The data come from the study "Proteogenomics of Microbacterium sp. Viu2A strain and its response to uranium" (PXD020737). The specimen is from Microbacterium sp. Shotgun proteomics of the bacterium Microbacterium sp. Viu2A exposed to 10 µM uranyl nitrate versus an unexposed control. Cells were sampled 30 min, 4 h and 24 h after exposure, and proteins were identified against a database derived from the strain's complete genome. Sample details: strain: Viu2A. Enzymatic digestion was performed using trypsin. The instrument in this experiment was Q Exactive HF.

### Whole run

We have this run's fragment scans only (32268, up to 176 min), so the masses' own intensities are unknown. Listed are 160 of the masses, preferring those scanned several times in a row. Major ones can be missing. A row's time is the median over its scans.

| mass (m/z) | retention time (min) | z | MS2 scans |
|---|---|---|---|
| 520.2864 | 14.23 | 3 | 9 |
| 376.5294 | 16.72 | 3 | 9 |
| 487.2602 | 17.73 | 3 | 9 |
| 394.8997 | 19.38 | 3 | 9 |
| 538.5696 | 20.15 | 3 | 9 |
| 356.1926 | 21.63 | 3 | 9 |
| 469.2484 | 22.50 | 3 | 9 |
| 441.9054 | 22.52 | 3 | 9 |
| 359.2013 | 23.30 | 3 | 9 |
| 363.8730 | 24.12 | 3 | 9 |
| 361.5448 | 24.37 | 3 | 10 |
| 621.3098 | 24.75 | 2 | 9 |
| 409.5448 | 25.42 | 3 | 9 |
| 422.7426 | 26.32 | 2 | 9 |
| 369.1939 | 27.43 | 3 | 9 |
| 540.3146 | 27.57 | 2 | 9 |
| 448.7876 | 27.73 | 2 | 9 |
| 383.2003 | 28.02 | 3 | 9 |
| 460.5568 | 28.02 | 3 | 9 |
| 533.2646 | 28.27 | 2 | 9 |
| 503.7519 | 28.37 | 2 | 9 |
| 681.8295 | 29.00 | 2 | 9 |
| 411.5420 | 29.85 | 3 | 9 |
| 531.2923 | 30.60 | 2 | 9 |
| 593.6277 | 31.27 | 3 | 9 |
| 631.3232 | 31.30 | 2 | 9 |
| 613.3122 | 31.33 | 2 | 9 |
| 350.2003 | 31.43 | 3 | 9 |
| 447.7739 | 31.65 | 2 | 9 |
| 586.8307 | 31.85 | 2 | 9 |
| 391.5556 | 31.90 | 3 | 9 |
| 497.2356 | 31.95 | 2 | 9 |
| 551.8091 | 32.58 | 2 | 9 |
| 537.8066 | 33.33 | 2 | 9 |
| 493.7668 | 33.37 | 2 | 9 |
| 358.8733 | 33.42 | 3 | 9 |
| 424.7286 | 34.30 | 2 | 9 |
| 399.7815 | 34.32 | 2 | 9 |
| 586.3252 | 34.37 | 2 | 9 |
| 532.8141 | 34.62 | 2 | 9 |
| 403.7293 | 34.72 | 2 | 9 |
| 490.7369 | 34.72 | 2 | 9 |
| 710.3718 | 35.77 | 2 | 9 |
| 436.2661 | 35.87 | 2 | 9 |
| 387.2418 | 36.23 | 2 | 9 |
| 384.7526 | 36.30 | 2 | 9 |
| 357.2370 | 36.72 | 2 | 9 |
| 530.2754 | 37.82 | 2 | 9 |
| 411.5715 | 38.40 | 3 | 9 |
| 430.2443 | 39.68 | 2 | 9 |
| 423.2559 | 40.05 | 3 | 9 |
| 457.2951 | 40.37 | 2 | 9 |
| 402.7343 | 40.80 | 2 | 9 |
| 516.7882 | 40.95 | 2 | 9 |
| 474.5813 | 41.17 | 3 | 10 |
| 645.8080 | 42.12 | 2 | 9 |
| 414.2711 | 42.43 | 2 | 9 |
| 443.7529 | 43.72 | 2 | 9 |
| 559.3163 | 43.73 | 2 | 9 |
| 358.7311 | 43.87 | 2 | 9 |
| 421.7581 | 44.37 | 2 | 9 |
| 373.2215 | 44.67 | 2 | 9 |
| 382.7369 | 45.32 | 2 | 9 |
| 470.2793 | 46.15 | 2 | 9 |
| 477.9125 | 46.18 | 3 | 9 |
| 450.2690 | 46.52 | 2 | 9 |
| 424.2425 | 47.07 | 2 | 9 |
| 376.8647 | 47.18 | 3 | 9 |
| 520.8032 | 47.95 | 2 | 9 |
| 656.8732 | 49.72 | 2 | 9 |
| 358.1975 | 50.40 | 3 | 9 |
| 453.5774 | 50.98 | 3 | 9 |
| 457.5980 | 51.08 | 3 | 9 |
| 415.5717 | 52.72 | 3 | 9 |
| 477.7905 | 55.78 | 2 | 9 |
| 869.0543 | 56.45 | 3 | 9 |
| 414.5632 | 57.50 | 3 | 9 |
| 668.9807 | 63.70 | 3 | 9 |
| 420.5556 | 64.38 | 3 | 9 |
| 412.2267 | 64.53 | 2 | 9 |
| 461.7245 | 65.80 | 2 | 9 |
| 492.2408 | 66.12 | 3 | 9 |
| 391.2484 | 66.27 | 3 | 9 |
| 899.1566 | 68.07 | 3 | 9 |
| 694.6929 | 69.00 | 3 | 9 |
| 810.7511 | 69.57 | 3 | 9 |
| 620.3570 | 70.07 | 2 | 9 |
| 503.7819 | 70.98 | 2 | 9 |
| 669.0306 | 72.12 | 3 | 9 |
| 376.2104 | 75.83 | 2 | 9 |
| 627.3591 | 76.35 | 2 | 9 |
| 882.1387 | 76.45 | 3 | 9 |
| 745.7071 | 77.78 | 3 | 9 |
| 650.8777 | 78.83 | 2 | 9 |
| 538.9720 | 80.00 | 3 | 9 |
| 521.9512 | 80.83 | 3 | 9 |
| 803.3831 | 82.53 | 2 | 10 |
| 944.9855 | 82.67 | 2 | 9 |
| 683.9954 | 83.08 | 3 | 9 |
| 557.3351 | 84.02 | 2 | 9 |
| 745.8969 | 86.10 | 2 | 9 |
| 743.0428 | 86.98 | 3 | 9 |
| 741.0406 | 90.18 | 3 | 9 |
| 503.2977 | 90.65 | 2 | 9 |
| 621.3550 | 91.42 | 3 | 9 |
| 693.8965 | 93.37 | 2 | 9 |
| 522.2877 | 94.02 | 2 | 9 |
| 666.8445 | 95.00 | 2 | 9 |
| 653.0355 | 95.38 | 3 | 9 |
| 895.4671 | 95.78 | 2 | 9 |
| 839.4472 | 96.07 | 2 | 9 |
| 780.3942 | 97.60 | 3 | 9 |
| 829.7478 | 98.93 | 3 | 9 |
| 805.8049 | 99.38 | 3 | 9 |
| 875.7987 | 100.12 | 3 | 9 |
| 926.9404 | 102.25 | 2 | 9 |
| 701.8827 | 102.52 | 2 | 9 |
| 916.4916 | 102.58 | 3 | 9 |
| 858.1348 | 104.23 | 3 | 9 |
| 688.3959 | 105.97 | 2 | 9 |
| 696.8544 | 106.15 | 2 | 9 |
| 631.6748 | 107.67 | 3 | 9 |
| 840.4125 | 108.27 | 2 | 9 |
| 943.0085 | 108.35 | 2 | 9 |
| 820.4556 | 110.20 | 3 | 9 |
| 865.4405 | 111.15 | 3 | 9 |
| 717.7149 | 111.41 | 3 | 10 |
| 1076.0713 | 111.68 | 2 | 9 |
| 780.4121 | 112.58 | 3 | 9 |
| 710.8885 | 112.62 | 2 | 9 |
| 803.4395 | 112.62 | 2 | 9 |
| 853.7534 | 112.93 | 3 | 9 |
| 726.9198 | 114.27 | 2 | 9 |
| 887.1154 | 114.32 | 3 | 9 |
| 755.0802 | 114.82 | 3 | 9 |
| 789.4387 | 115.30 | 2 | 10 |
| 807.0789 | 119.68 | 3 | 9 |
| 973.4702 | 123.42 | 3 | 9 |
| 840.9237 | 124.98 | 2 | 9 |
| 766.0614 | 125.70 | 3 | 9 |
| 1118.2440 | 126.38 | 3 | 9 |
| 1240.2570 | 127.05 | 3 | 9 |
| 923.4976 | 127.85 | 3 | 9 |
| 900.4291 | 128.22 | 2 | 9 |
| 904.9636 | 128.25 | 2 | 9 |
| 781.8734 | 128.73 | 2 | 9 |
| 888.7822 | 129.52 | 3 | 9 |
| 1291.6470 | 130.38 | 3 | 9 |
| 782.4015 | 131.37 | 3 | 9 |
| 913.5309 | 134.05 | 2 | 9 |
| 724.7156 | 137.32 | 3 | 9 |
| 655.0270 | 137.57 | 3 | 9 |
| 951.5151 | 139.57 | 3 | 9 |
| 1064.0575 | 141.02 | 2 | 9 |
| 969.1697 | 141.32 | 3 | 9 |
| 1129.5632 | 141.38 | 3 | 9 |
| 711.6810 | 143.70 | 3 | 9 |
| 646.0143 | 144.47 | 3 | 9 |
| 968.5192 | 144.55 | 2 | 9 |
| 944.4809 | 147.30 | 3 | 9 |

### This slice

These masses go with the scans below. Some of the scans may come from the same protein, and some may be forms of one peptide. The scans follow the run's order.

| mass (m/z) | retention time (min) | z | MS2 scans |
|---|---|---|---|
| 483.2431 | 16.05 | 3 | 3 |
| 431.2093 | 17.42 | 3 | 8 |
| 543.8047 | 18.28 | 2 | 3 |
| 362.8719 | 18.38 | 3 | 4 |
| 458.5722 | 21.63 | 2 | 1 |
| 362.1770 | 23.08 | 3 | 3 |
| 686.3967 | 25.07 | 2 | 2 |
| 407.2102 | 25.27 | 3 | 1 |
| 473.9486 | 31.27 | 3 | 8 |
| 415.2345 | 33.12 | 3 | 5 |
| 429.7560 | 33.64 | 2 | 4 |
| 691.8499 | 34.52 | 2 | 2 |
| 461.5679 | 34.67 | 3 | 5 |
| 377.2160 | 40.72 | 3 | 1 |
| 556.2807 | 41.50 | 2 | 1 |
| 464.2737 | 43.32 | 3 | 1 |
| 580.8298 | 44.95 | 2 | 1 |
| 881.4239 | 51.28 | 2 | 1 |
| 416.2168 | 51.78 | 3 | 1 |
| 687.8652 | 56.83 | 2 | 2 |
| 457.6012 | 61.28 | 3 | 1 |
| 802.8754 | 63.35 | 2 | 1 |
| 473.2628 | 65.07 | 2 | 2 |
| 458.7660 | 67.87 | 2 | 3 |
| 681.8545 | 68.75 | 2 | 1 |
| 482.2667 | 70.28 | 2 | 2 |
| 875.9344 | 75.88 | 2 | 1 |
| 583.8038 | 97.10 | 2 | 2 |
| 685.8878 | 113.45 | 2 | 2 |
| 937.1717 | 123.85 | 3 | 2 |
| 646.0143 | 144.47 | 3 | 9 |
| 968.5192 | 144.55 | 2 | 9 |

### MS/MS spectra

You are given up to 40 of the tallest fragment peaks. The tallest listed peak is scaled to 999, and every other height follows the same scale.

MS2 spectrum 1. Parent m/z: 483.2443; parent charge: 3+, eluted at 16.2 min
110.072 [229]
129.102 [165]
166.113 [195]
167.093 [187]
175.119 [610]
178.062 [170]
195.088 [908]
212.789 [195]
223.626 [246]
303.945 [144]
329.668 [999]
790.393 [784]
Fragment annotation: 110.072 is Imm-H | 166.113 is y2++ | 167.093 is a2+ | 175.119 is y1+ | 195.088 is b2+ | 223.626 is y3++ | 329.668 is y5++ | 790.393 is b7+
Plausible peptides:
* GHNPLRDPDDRR (confidence 90%)

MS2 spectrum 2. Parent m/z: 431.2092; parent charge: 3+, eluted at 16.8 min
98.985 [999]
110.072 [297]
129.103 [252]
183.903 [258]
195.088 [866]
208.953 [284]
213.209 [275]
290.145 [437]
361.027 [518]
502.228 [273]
Fragment annotation: 110.072 is Imm-H | 195.088 is b2+ | 290.145 is y2+ | 502.228 is y4+
Plausible peptides:
* GHNPLRDPDDR (confidence 90%)

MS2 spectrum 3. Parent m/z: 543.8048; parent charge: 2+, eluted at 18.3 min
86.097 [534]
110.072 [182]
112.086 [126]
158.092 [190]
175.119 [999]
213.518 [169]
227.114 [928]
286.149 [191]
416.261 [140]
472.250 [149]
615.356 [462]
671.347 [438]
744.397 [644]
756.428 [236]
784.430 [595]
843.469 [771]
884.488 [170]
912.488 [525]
Fragment annotation: 86.097 is Imm-L/I | 112.086 is Imm-R-NH3 | 158.092 is y1-NH3+ | 175.119 is y1+ | 227.114 is b2-NH3+ | 286.149 is y2-NH3+ | 416.261 is y3+ | 472.250 is b4+ | 615.356 is y5+ | 671.347 is b6+ | 744.397 is y6+ | 784.430 is b7+ | 843.469 is y7+ | 884.488 is a8+ | 912.488 is b8+
Plausible peptides:
* SRVEQAIQR (confidence 99%)

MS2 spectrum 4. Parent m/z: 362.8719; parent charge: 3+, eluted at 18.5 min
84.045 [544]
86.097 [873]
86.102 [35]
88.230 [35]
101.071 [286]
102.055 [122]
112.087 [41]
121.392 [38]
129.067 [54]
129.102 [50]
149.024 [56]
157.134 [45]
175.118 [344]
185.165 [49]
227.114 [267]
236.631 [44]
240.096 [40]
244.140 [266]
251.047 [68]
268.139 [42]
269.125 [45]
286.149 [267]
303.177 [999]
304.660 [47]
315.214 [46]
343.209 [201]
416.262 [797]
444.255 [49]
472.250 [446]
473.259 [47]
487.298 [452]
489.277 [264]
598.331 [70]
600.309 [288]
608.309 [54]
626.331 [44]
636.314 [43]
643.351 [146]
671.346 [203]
The same neutral mass as scan 3, in a different charge state and at about the same time. The peaks in common include that scan's b4+, b6+, y1+ and y3+.
Fragment annotation: 84.045 is Imm-E-H2O | 86.097 is Imm-L/I | 101.071 is Imm-Q | 102.055 is Imm-E | 112.087 is Imm-R-NH3 | 175.118 is y1+ | 227.114 is b2-NH3+ | 236.631 is b4++ | 244.140 is b2+ | 286.149 is y2-NH3+ | 303.177 is y2+ | 315.214 is a3+ | 343.209 is b3+ | 416.262 is y3+ | 444.255 is a4+ | 472.250 is b4+ | 487.298 is y4+ | 598.331 is y5-NH3+ | 600.309 is b5+ | 643.351 is a6+ | 671.346 is b6+
Plausible peptides:
* SRVEQAIQR (confidence 99%)

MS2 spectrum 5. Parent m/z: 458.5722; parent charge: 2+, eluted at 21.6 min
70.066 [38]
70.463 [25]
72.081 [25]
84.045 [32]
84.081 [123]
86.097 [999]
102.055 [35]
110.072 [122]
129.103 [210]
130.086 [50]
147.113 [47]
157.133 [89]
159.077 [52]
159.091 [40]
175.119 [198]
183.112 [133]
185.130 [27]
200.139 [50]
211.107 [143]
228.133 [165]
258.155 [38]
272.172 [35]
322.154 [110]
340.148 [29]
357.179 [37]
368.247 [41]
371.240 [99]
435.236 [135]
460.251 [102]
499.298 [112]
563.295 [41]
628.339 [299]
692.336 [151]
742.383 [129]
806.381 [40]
Fragment annotation: none made
Plausible peptides: unassigned

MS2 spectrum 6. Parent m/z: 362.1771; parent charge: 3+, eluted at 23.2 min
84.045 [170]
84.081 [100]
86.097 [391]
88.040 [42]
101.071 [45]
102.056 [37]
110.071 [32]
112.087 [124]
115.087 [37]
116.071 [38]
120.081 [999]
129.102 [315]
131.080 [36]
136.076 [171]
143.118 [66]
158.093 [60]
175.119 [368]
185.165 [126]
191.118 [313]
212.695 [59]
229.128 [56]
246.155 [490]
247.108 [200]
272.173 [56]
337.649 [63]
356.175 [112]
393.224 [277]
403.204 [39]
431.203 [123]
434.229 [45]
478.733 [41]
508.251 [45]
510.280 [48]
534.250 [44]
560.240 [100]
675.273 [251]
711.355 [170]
Fragment annotation: 84.045 is Imm-E-H2O | 88.040 is Imm-D | 101.071 is a1+ | 102.056 is Imm-E | 112.087 is Imm-R-NH3 | 120.081 is Imm-F | 136.076 is Imm-Y | 158.093 is y1-NH3+ | 175.119 is y1+ | 229.128 is y2-NH3+ | 246.155 is y2+ | 337.649 is b5-H2O++ | 356.175 is precursor-H2O+++ | 393.224 is y3+ | 431.203 is b3-NH3+ | 478.733 is y7++ | 508.251 is y4+ | 675.273 is b5-NH3+
Plausible peptides:
* QYREDFAR (confidence 99%)

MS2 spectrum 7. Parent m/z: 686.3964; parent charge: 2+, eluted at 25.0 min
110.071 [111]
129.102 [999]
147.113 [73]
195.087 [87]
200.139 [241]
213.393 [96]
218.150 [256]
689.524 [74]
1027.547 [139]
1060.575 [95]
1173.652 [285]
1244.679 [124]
Fragment annotation: 129.102 is y1-H2O+ | 147.113 is y1+ | 200.139 is b2+ | 218.150 is y2+
Plausible peptides:
* KALEENVELKAK (confidence 90%)

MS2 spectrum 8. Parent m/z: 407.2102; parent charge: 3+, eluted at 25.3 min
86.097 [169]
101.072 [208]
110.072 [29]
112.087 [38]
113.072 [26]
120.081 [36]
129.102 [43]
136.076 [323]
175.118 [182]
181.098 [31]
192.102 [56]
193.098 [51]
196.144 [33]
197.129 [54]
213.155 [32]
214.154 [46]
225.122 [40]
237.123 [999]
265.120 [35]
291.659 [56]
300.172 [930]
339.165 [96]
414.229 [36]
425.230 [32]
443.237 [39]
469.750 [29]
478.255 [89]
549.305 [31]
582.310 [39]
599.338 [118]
Fragment annotation: 86.097 is Imm-L/I | 101.072 is Imm-Q | 112.087 is Imm-R-NH3 | 136.076 is Imm-Y | 175.118 is y1+ | 237.123 is a2+ | 265.120 is b2+ | 291.659 is y5-NH3++ | 300.172 is y5++ | 414.229 is y7++ | 469.750 is y8-NH3++ | 478.255 is y8++ | 582.310 is y5-NH3+ | 599.338 is y5+
Plausible peptides:
* TYQLDPGNRR (confidence 90%)

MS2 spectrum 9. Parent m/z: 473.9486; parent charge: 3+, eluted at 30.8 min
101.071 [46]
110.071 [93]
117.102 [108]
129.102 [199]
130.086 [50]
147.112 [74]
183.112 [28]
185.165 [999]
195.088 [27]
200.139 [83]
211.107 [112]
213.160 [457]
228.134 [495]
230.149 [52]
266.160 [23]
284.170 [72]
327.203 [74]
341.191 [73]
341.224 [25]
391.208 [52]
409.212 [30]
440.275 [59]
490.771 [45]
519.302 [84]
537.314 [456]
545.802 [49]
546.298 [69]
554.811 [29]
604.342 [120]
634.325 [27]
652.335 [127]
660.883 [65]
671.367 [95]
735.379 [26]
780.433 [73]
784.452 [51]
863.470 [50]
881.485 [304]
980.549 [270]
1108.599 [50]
Fragment annotation: 101.071 is Imm-Q | 110.071 is Imm-H | 129.102 is y1-H2O+ | 130.086 is y1-NH3+ | 147.112 is y1+ | 185.165 is a2+ | 195.088 is int GH | 200.139 is int VQ-CO | 213.160 is b2+ | 228.134 is int VQ | 230.149 is int TK | 266.160 is y2-H2O+ | 284.170 is y2+ | 327.203 is int VQV | 341.191 is y3+ | 391.208 is int PVGH | 490.771 is y9++ | 537.314 is y5+ | 545.802 is y10-H2O++ | 546.298 is y10-NH3++ | 554.811 is y10++ | 604.342 is y11++ | 634.325 is y6-H2O+ | 652.335 is y6+ | 660.883 is y12++ | 780.433 is y7+ | 863.470 is y8-H2O+ | 881.485 is y8+ | 980.549 is y9+ | 1108.599 is y10+
Plausible peptides:
* VLVQVTKDPVGHK (confidence 99%)

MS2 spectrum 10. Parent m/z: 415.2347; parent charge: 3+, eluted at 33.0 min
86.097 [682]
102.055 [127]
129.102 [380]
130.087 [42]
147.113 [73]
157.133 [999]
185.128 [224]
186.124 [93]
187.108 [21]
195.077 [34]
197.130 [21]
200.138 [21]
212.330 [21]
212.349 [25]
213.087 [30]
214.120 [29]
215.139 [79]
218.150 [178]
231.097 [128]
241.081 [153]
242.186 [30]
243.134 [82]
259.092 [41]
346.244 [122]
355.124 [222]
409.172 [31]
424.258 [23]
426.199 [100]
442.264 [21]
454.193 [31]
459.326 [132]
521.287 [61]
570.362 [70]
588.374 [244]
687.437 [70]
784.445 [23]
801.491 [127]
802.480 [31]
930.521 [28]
Fragment annotation: 86.097 is Imm-L/I | 102.055 is Imm-E | 129.102 is y1-H2O+ | 130.087 is y1-NH3+ | 147.113 is y1+ | 157.133 is a2+ | 185.128 is b2+ | 186.124 is int NV-CO | 200.138 is y2-H2O+ | 214.120 is int NV | 215.139 is int LE-CO | 218.150 is y2+ | 231.097 is int EE-CO | 241.081 is int EE-H2O | 242.186 is int LK | 243.134 is int LE | 259.092 is int EE | 346.244 is y3+ | 442.264 is int ELKA | 459.326 is y4+ | 521.287 is y9-H2O++ | 570.362 is y5-H2O+ | 588.374 is y5+ | 687.437 is y6+ | 784.445 is y7-NH3+ | 801.491 is y7+ | 930.521 is y8+
Plausible peptides:
* ALEENVELKAK (confidence 99%)

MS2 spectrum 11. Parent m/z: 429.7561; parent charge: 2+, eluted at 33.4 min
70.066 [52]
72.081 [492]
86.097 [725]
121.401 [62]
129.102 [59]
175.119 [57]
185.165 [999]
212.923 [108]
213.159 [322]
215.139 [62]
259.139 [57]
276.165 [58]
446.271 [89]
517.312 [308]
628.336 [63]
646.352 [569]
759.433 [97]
Fragment annotation: 72.081 is Imm-V | 86.097 is Imm-L/I | 175.119 is y1+ | 185.165 is a2+ | 213.159 is b2+ | 215.139 is int IT | 259.139 is y2-NH3+ | 276.165 is y2+ | 446.271 is y4+ | 517.312 is y5+ | 628.336 is y6-H2O+ | 646.352 is y6+ | 759.433 is y7+
Plausible peptides:
* VLEAGITR (confidence 99%)

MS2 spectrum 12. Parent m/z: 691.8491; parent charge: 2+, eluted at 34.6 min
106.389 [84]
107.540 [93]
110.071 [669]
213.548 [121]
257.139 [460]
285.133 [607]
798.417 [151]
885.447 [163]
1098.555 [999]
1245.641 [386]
Fragment annotation: 110.071 is Imm-H | 257.139 is a2+ | 285.133 is b2+ | 798.417 is y7+ | 885.447 is y8+ | 1098.555 is y11+
Plausible peptides:
* HFGGVSPINGQNR (confidence 90%)

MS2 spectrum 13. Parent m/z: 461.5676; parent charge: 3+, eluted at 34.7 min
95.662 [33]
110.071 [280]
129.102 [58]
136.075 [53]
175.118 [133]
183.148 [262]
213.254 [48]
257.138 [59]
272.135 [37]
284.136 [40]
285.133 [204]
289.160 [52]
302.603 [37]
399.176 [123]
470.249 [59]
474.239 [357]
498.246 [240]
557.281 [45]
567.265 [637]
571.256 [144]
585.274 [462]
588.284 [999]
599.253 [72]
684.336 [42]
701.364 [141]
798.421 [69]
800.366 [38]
Fragment annotation: 110.071 is Imm-H | 175.118 is y1+ | 257.138 is a2+ | 272.135 is y2-NH3+ | 284.136 is b6-H2O++ | 285.133 is b2+ | 289.160 is y2+ | 399.176 is b4+ | 470.249 is a5+ | 474.239 is y4+ | 498.246 is b5+ | 557.281 is a6+ | 567.265 is b6-H2O+ | 571.256 is y5-NH3+ | 585.274 is b6+ | 588.284 is y5+ | 684.336 is y6-NH3+ | 701.364 is y6+ | 798.421 is y7+
Plausible peptides:
* HFGGVSPINGQNR (confidence 99%)

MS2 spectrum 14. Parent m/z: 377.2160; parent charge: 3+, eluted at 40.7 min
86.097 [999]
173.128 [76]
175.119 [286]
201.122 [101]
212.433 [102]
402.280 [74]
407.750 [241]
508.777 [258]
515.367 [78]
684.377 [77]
Fragment annotation: 86.097 is Imm-L/I | 173.128 is a2+ | 175.119 is y1+ | 201.122 is b2+ | 407.750 is y7++ | 508.777 is y9++ | 684.377 is y6-NH3+
Plausible peptides:
* LSDLAGEIRR (confidence 90%)

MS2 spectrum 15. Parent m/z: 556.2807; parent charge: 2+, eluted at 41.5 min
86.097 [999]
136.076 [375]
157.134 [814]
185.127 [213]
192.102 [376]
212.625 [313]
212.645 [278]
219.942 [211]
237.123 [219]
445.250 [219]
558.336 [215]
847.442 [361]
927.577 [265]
Fragment annotation: 86.097 is Imm-L/I | 136.076 is Imm-Y | 157.134 is int AL-CO | 185.127 is int AL | 237.123 is a2+ | 445.250 is y4+ | 558.336 is y5+ | 847.442 is y8+
Plausible peptides:
* YTSMALAQAR (confidence 90%)

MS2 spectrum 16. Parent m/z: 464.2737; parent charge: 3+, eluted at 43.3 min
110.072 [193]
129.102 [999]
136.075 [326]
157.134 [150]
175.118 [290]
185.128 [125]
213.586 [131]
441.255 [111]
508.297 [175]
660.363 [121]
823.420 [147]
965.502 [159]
Fragment annotation: 136.075 is Imm-Y | 175.118 is y1+ | 660.363 is y5+ | 823.420 is y6+ | 965.502 is y8+
Plausible peptides:
* KIALAAYEEVKR (confidence 90%)

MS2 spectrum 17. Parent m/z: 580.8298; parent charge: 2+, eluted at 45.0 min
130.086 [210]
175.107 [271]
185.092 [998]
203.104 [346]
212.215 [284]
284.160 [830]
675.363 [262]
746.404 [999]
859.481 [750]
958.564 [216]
Fragment annotation: 130.086 is y1-NH3+ | 175.107 is a2+ | 185.092 is b2-H2O+ | 203.104 is b2+ | 284.160 is b3-H2O+ | 675.363 is y6+ | 746.404 is y7+ | 859.481 is y8+ | 958.564 is y9+
Plausible peptides:
* TTVIATQDLAK (confidence 90%)

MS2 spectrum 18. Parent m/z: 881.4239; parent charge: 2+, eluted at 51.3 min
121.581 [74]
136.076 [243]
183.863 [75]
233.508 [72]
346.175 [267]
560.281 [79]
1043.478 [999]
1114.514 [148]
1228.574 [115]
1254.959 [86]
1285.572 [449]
Fragment annotation: 136.076 is Imm-Y | 346.175 is b3-H2O+ | 560.281 is y4+ | 1043.478 is y9+ | 1114.514 is y10+ | 1228.574 is y11+ | 1285.572 is y12+
Plausible peptides:
* ISYLGNAPAADEQQER (confidence 90%)

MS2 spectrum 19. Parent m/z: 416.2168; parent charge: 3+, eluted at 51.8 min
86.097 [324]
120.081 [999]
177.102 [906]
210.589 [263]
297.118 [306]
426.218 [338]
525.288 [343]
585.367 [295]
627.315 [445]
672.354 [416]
Fragment annotation: 86.097 is Imm-L/I | 120.081 is Imm-F | 297.118 is b3-H2O+ | 426.218 is y3+ | 525.288 is y4+ | 672.354 is y5+
Plausible peptides:
* EGQIFFVHNR (confidence 90%)

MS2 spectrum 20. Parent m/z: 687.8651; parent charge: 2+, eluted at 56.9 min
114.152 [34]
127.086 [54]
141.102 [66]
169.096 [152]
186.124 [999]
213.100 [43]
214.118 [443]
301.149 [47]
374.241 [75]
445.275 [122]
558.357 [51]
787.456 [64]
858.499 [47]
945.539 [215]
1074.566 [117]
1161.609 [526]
Fragment annotation: 186.124 is a2+ | 214.118 is b2+ | 301.149 is b3+ | 374.241 is y3+ | 445.275 is y4+ | 558.357 is y5+ | 787.456 is y7+ | 858.499 is y8+ | 945.539 is y9+ | 1074.566 is y10+ | 1161.609 is y11+
Plausible peptides:
* NVSESATQLANLK (confidence 99%)

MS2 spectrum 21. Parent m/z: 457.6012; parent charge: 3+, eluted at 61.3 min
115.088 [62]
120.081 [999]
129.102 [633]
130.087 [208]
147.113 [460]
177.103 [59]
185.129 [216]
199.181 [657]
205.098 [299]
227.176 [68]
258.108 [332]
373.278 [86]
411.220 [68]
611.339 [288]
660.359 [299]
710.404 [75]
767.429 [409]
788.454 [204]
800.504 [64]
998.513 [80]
Fragment annotation: 129.102 is y1-H2O+ | 130.087 is y1-NH3+ | 147.113 is y1+ | 199.181 is a2+ | 227.176 is b2+ | 258.108 is int AAD | 373.278 is y3+ | 660.359 is y6+ | 788.454 is y7+ | 998.513 is b10+
Plausible peptides:
* ILAADVKGDDLLK (confidence 90%)

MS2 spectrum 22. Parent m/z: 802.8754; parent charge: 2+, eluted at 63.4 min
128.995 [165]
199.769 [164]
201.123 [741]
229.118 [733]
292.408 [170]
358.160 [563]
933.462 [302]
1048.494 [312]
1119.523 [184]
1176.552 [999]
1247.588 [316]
Fragment annotation: 201.123 is a2+ | 229.118 is b2+ | 358.160 is b3+ | 933.462 is y9+ | 1048.494 is y10+ | 1119.523 is y11+ | 1176.552 is y12+ | 1247.588 is y13+
Plausible peptides:
* DLEAGADGSEVDITGR (confidence 90%)

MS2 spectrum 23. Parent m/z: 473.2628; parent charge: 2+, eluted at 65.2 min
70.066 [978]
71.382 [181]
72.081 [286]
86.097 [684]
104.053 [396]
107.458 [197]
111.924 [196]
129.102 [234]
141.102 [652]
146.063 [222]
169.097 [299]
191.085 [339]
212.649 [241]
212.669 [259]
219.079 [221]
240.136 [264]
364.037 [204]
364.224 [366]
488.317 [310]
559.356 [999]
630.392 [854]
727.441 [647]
Fragment annotation: 70.066 is Imm-P | 86.097 is Imm-L/I | 104.053 is Imm-M | 141.102 is int PA-CO | 169.097 is int PA | 191.085 is a2+ | 219.079 is b2+ | 364.224 is y7++ | 488.317 is y4+ | 559.356 is y5+ | 630.392 is y6+ | 727.441 is y7+
Plausible peptides:
* MSPAALLSR (confidence 99%)

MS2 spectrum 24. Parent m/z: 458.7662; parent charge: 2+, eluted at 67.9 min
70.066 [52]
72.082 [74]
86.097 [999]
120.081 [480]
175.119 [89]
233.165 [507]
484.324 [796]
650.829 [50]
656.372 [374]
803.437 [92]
Fragment annotation: 70.066 is Imm-P | 72.082 is Imm-V | 86.097 is Imm-L/I | 120.081 is Imm-F | 175.119 is y1+ | 233.165 is a2+ | 484.324 is y4+ | 656.372 is y6+ | 803.437 is y7+
Plausible peptides:
* IFGDPVLR (confidence 85%)
* LFGDPVLR (confidence 15%)

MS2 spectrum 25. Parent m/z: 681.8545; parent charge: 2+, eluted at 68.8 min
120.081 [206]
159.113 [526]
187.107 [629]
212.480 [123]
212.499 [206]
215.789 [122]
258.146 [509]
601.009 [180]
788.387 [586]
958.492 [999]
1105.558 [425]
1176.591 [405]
Fragment annotation: 120.081 is Imm-F | 159.113 is a2+ | 187.107 is b2+ | 258.146 is b3+ | 788.387 is y6+ | 958.492 is y8+ | 1105.558 is y9+ | 1176.591 is y10+
Plausible peptides:
* SVAFGLEQVQER (confidence 90%)

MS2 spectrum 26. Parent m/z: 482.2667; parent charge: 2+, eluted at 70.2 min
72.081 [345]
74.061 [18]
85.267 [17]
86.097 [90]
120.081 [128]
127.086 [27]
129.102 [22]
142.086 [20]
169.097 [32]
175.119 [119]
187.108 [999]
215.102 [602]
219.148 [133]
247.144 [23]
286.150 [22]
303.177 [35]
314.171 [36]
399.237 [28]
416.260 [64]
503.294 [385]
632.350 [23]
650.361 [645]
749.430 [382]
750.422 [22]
Fragment annotation: 72.081 is Imm-V | 86.097 is Imm-L/I | 120.081 is Imm-F | 175.119 is y1+ | 187.108 is a2+ | 215.102 is b2+ | 219.148 is int VF-CO | 247.144 is int VF | 286.150 is y2-NH3+ | 303.177 is y2+ | 314.171 is b3+ | 399.237 is y3-NH3+ | 416.260 is y3+ | 503.294 is y4+ | 632.350 is y5-H2O+ | 650.361 is y5+ | 749.430 is y6+
Plausible peptides:
* DVVFSLQR (confidence 99%)

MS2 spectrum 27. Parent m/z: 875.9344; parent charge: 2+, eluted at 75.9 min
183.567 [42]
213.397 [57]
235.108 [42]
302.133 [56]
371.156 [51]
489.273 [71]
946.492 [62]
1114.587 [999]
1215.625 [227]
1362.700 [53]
Fragment annotation: 235.108 is int SF | 302.133 is b3+ | 371.156 is b4-H2O+ | 489.273 is y4+ | 946.492 is y9+ | 1114.587 is y11+ | 1215.625 is y12+ | 1362.700 is y13+
Plausible peptides:
* SDVSFTPAGATLDQVSR (confidence 90%)

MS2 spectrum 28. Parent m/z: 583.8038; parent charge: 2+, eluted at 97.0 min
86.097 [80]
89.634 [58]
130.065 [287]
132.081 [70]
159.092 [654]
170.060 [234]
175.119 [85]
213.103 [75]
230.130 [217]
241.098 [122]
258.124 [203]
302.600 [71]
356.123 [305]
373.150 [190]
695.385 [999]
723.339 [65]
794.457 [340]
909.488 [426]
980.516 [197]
Fragment annotation: 86.097 is Imm-L/I | 159.092 is Imm-W | 175.119 is y1+ | 230.130 is a2+ | 258.124 is b2+ | 373.150 is b3+ | 695.385 is y5+ | 794.457 is y6+ | 909.488 is y7+ | 980.516 is y8+
Plausible peptides:
* WADVPFYLR (confidence 99%)

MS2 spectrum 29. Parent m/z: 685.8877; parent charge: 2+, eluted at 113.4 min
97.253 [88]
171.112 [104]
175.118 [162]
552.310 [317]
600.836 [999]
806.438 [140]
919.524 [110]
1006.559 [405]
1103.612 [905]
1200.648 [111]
Fragment annotation: 171.112 is b2+ | 175.118 is y1+ | 552.310 is y9++ | 600.836 is y10++ | 806.438 is y6+ | 919.524 is y7+ | 1006.559 is y8+ | 1103.612 is y9+ | 1200.648 is y10+
Plausible peptides:
* VAPPSLEELFLR (confidence 99%)

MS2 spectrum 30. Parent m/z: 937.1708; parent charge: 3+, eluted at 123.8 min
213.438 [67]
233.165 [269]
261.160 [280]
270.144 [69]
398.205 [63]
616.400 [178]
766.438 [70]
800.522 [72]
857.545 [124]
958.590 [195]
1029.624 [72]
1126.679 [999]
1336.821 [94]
Fragment annotation: 233.165 is a2+ | 261.160 is b2+ | 270.144 is int PAT | 398.205 is int PATGA | 616.400 is y6+ | 800.522 is y8+ | 857.545 is y9+ | 958.590 is y10+ | 1029.624 is y11+ | 1126.679 is y12+ | 1336.821 is y14+
Plausible peptides:
* FIVTNPDATGPSTDGPLPATGAIAALITK (confidence 90%)

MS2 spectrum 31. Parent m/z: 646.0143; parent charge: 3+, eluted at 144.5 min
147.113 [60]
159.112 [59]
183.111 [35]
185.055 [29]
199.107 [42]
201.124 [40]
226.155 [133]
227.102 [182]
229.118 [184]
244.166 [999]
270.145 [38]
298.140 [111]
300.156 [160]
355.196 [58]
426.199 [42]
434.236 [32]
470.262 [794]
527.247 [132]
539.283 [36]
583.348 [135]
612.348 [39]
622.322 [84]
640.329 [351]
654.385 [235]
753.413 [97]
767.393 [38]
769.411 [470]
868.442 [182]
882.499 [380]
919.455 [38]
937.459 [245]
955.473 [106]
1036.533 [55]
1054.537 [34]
Fragment annotation: 147.113 is y1+ | 199.107 is b2+ | 201.124 is int LD-CO | 226.155 is y2-H2O+ | 227.102 is int PE | 229.118 is int LD | 244.166 is y2+ | 270.145 is b3+ | 298.140 is int PAE | 300.156 is int LDA | 355.196 is y3-H2O+ | 426.199 is int PAEQ | 470.262 is y4+ | 527.247 is b5+ | 539.283 is int PAEQL | 583.348 is y5+ | 622.322 is b6-H2O+ | 640.329 is b6+ | 654.385 is y6+ | 753.413 is b7+ | 769.411 is y7+ | 868.442 is b8+ | 882.499 is y8+ | 937.459 is b9-H2O+ | 955.473 is b9+ | 1036.533 is b10-H2O+ | 1054.537 is b10+
Plausible peptides:
* TPAEQLLDSVLDALPEPK (confidence 99%)

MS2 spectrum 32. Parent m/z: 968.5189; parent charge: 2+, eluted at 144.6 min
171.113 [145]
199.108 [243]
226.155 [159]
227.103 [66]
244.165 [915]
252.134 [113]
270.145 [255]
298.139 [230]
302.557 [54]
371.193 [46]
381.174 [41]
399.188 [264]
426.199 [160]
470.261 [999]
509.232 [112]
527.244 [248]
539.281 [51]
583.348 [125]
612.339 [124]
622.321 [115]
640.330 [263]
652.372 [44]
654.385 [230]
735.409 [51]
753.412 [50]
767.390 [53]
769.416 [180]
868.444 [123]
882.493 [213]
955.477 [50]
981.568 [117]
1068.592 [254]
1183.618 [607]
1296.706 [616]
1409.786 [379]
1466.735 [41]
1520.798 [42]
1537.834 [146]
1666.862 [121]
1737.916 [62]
The same neutral mass as scan 31, in a different charge state and at about the same time. Recurring here: scan 31's b8+, b9+, y2+, y4+, y5+, y6+, y7+ and y8+.
Fragment annotation: 171.113 is a2+ | 199.108 is b2+ | 226.155 is y2-H2O+ | 227.103 is int PE | 244.165 is y2+ | 252.134 is b3-H2O+ | 270.145 is b3+ | 298.139 is int PAE | 371.193 is a4+ | 381.174 is b4-H2O+ | 399.188 is b4+ | 426.199 is int PAEQ | 470.261 is y4+ | 509.232 is b5-H2O+ | 527.244 is b5+ | 539.281 is int PAEQL | 583.348 is y5+ | 612.339 is a6+ | 622.321 is b6-H2O+ | 640.330 is b6+ | 654.385 is y6+ | 735.409 is b7-H2O+ | 753.412 is b7+ | 769.416 is y7+ | 868.444 is b8+ | 882.493 is y8+ | 955.477 is b9+ | 981.568 is y9+ | 1068.592 is y10+ | 1183.618 is y11+ | 1296.706 is y12+ | 1409.786 is y13+ | 1520.798 is y14-NH3+ | 1537.834 is y14+ | 1737.916 is y16+
Plausible peptides:
* TPAEQLLDSVLDALPEPK (confidence 99%)

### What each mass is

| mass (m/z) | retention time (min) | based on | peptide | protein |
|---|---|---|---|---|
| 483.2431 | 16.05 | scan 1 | GHNPLRDPDDRR | zwf |
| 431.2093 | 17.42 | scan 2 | GHNPLRDPDDR | zwf |
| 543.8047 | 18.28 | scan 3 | SRVEQAIQR | trpA |
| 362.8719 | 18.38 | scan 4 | SRVEQAIQR | trpA |
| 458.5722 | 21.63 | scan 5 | not assigned | - |
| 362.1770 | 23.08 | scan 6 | QYREDFAR | hemH |
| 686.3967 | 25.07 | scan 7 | KALEENVELKAK | DivIVA domain-containing protein (A0ACD4B9V8) |
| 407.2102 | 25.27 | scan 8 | TYQLDPGNRR | hemB |
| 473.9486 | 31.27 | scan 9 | VLVQVTKDPVGHK | Ribonuclease E (A0AAD3X5V5) |
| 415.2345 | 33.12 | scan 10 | ALEENVELKAK | DivIVA domain-containing protein (A0ACD4B9V8) |
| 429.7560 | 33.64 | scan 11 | VLEAGITR | hutI |
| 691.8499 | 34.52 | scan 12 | HFGGVSPINGQNR | hemH |
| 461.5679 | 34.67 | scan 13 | HFGGVSPINGQNR | hemH |
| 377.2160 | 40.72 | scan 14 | LSDLAGEIRR | smc |
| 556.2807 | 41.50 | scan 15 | YTSMALAQAR | hemB |
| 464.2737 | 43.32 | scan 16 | KIALAAYEEVKR | phrA |
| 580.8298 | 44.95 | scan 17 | TTVIATQDLAK | ABC transporter ATP-binding protein (A0AAD3ZX76) |
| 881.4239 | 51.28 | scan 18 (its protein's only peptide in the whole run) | ISYLGNAPAADEQQER | Na+/H+ antiporter subunit D (A0ACD4B6P0) (rests on one peptide) |
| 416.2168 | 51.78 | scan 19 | EGQIFFVHNR | mfd |
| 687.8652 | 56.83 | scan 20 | NVSESATQLANLK | ABC transporter substrate-binding protein (A0AAJ5VB64) |
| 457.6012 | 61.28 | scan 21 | ILAADVKGDDLLK | RNA methyltransferase (A0A4Y4B782) |
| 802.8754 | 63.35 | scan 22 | DLEAGADGSEVDITGR | SURF1-like protein (A0A4Y4B9M0) |
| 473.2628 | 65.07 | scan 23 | MSPAALLSR | SURF1-like protein (A0A4Y4B9M0) |
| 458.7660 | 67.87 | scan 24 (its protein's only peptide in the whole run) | IFGDPVLR | Peptide deformylase (A0A4Y3QJU2) (rests on one peptide) |
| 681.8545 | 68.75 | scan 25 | SVAFGLEQVQER | smc |
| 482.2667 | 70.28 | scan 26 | DVVFSLQR | ABC transporter substrate-binding protein (A0AAJ5VB64) |
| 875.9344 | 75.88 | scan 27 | SDVSFTPAGATLDQVSR | ABC transporter ATP-binding protein (A0AAD3ZX76) |
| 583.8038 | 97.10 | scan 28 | WADVPFYLR | zwf |
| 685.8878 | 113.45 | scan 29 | VAPPSLEELFLR | ABC transporter ATP-binding protein (A0AAD3ZX76) |
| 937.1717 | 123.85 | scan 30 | FIVTNPDATGPSTDGPLPATGAIAALITK | HAD-IIA family hydrolase (A0AAJ5VAK9) |
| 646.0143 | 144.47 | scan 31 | TPAEQLLDSVLDALPEPK | Ribonuclease E (A0AAD3X5V5) |
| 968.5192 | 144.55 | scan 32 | TPAEQLLDSVLDALPEPK | Ribonuclease E (A0AAD3X5V5) |

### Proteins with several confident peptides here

- Scans 1, 2 and 28: 3 peptides of Glucose-6-phosphate dehydrogenase (zwf, A0ACD4BAP3, Microbacterium maritypicum). These scans cover residues 8-19 and 356-364 of its 516 residues.
- Scans 6, 12 and 13: 2 peptides of Coproporphyrin III ferrochelatase (hemH, A0A4Y4B7T8, Microbacterium maritypicum). These scans cover residues 73-85 and 146-153 of its 394 residues.
- Scans 7 and 10: 2 peptides of DivIVA domain-containing protein (NMQ05_07210, A0ACD4B9V8, Microbacterium maritypicum). These scans cover residues 40-51 of its 198 residues.
- Scans 8 and 15: 2 peptides of Delta-aminolevulinic acid dehydratase (hemB, A0AAD3X2I8, Microbacterium maritypicum). These scans cover residues 149-158 and 220-229 of its 325 residues.
- Scans 9, 31 and 32: 2 peptides of Ribonuclease E (F6W70_09845, A0AAD3X5V5, Microbacterium maritypicum). These scans cover residues 381-393 and 809-826 of its 864 residues.
- Scans 14 and 25: 2 peptides of Chromosome segregation protein SMC (smc, A0ACD4B1L5, Microbacterium maritypicum). These scans cover residues 191-200 and 286-297 of its 1182 residues.
- Scans 17, 27 and 29: 3 peptides of ABC transporter ATP-binding protein (F6W70_16185, A0AAD3ZX76, Microbacterium maritypicum). These scans cover residues 2-12, 228-244 and 284-295 of its 330 residues.
- Scans 20 and 26: 2 peptides of ABC transporter substrate-binding protein (PWF71_17355, A0AAJ5VB64, Microbacterium maritypicum). These scans cover residues 119-126 and 241-253 of its 527 residues.
- Scans 22 and 23: 2 peptides of SURF1-like protein (F6W70_14265, A0A4Y4B9M0, Microbacterium maritypicum). These scans cover residues 139-154 and 175-183 of its 268 residues.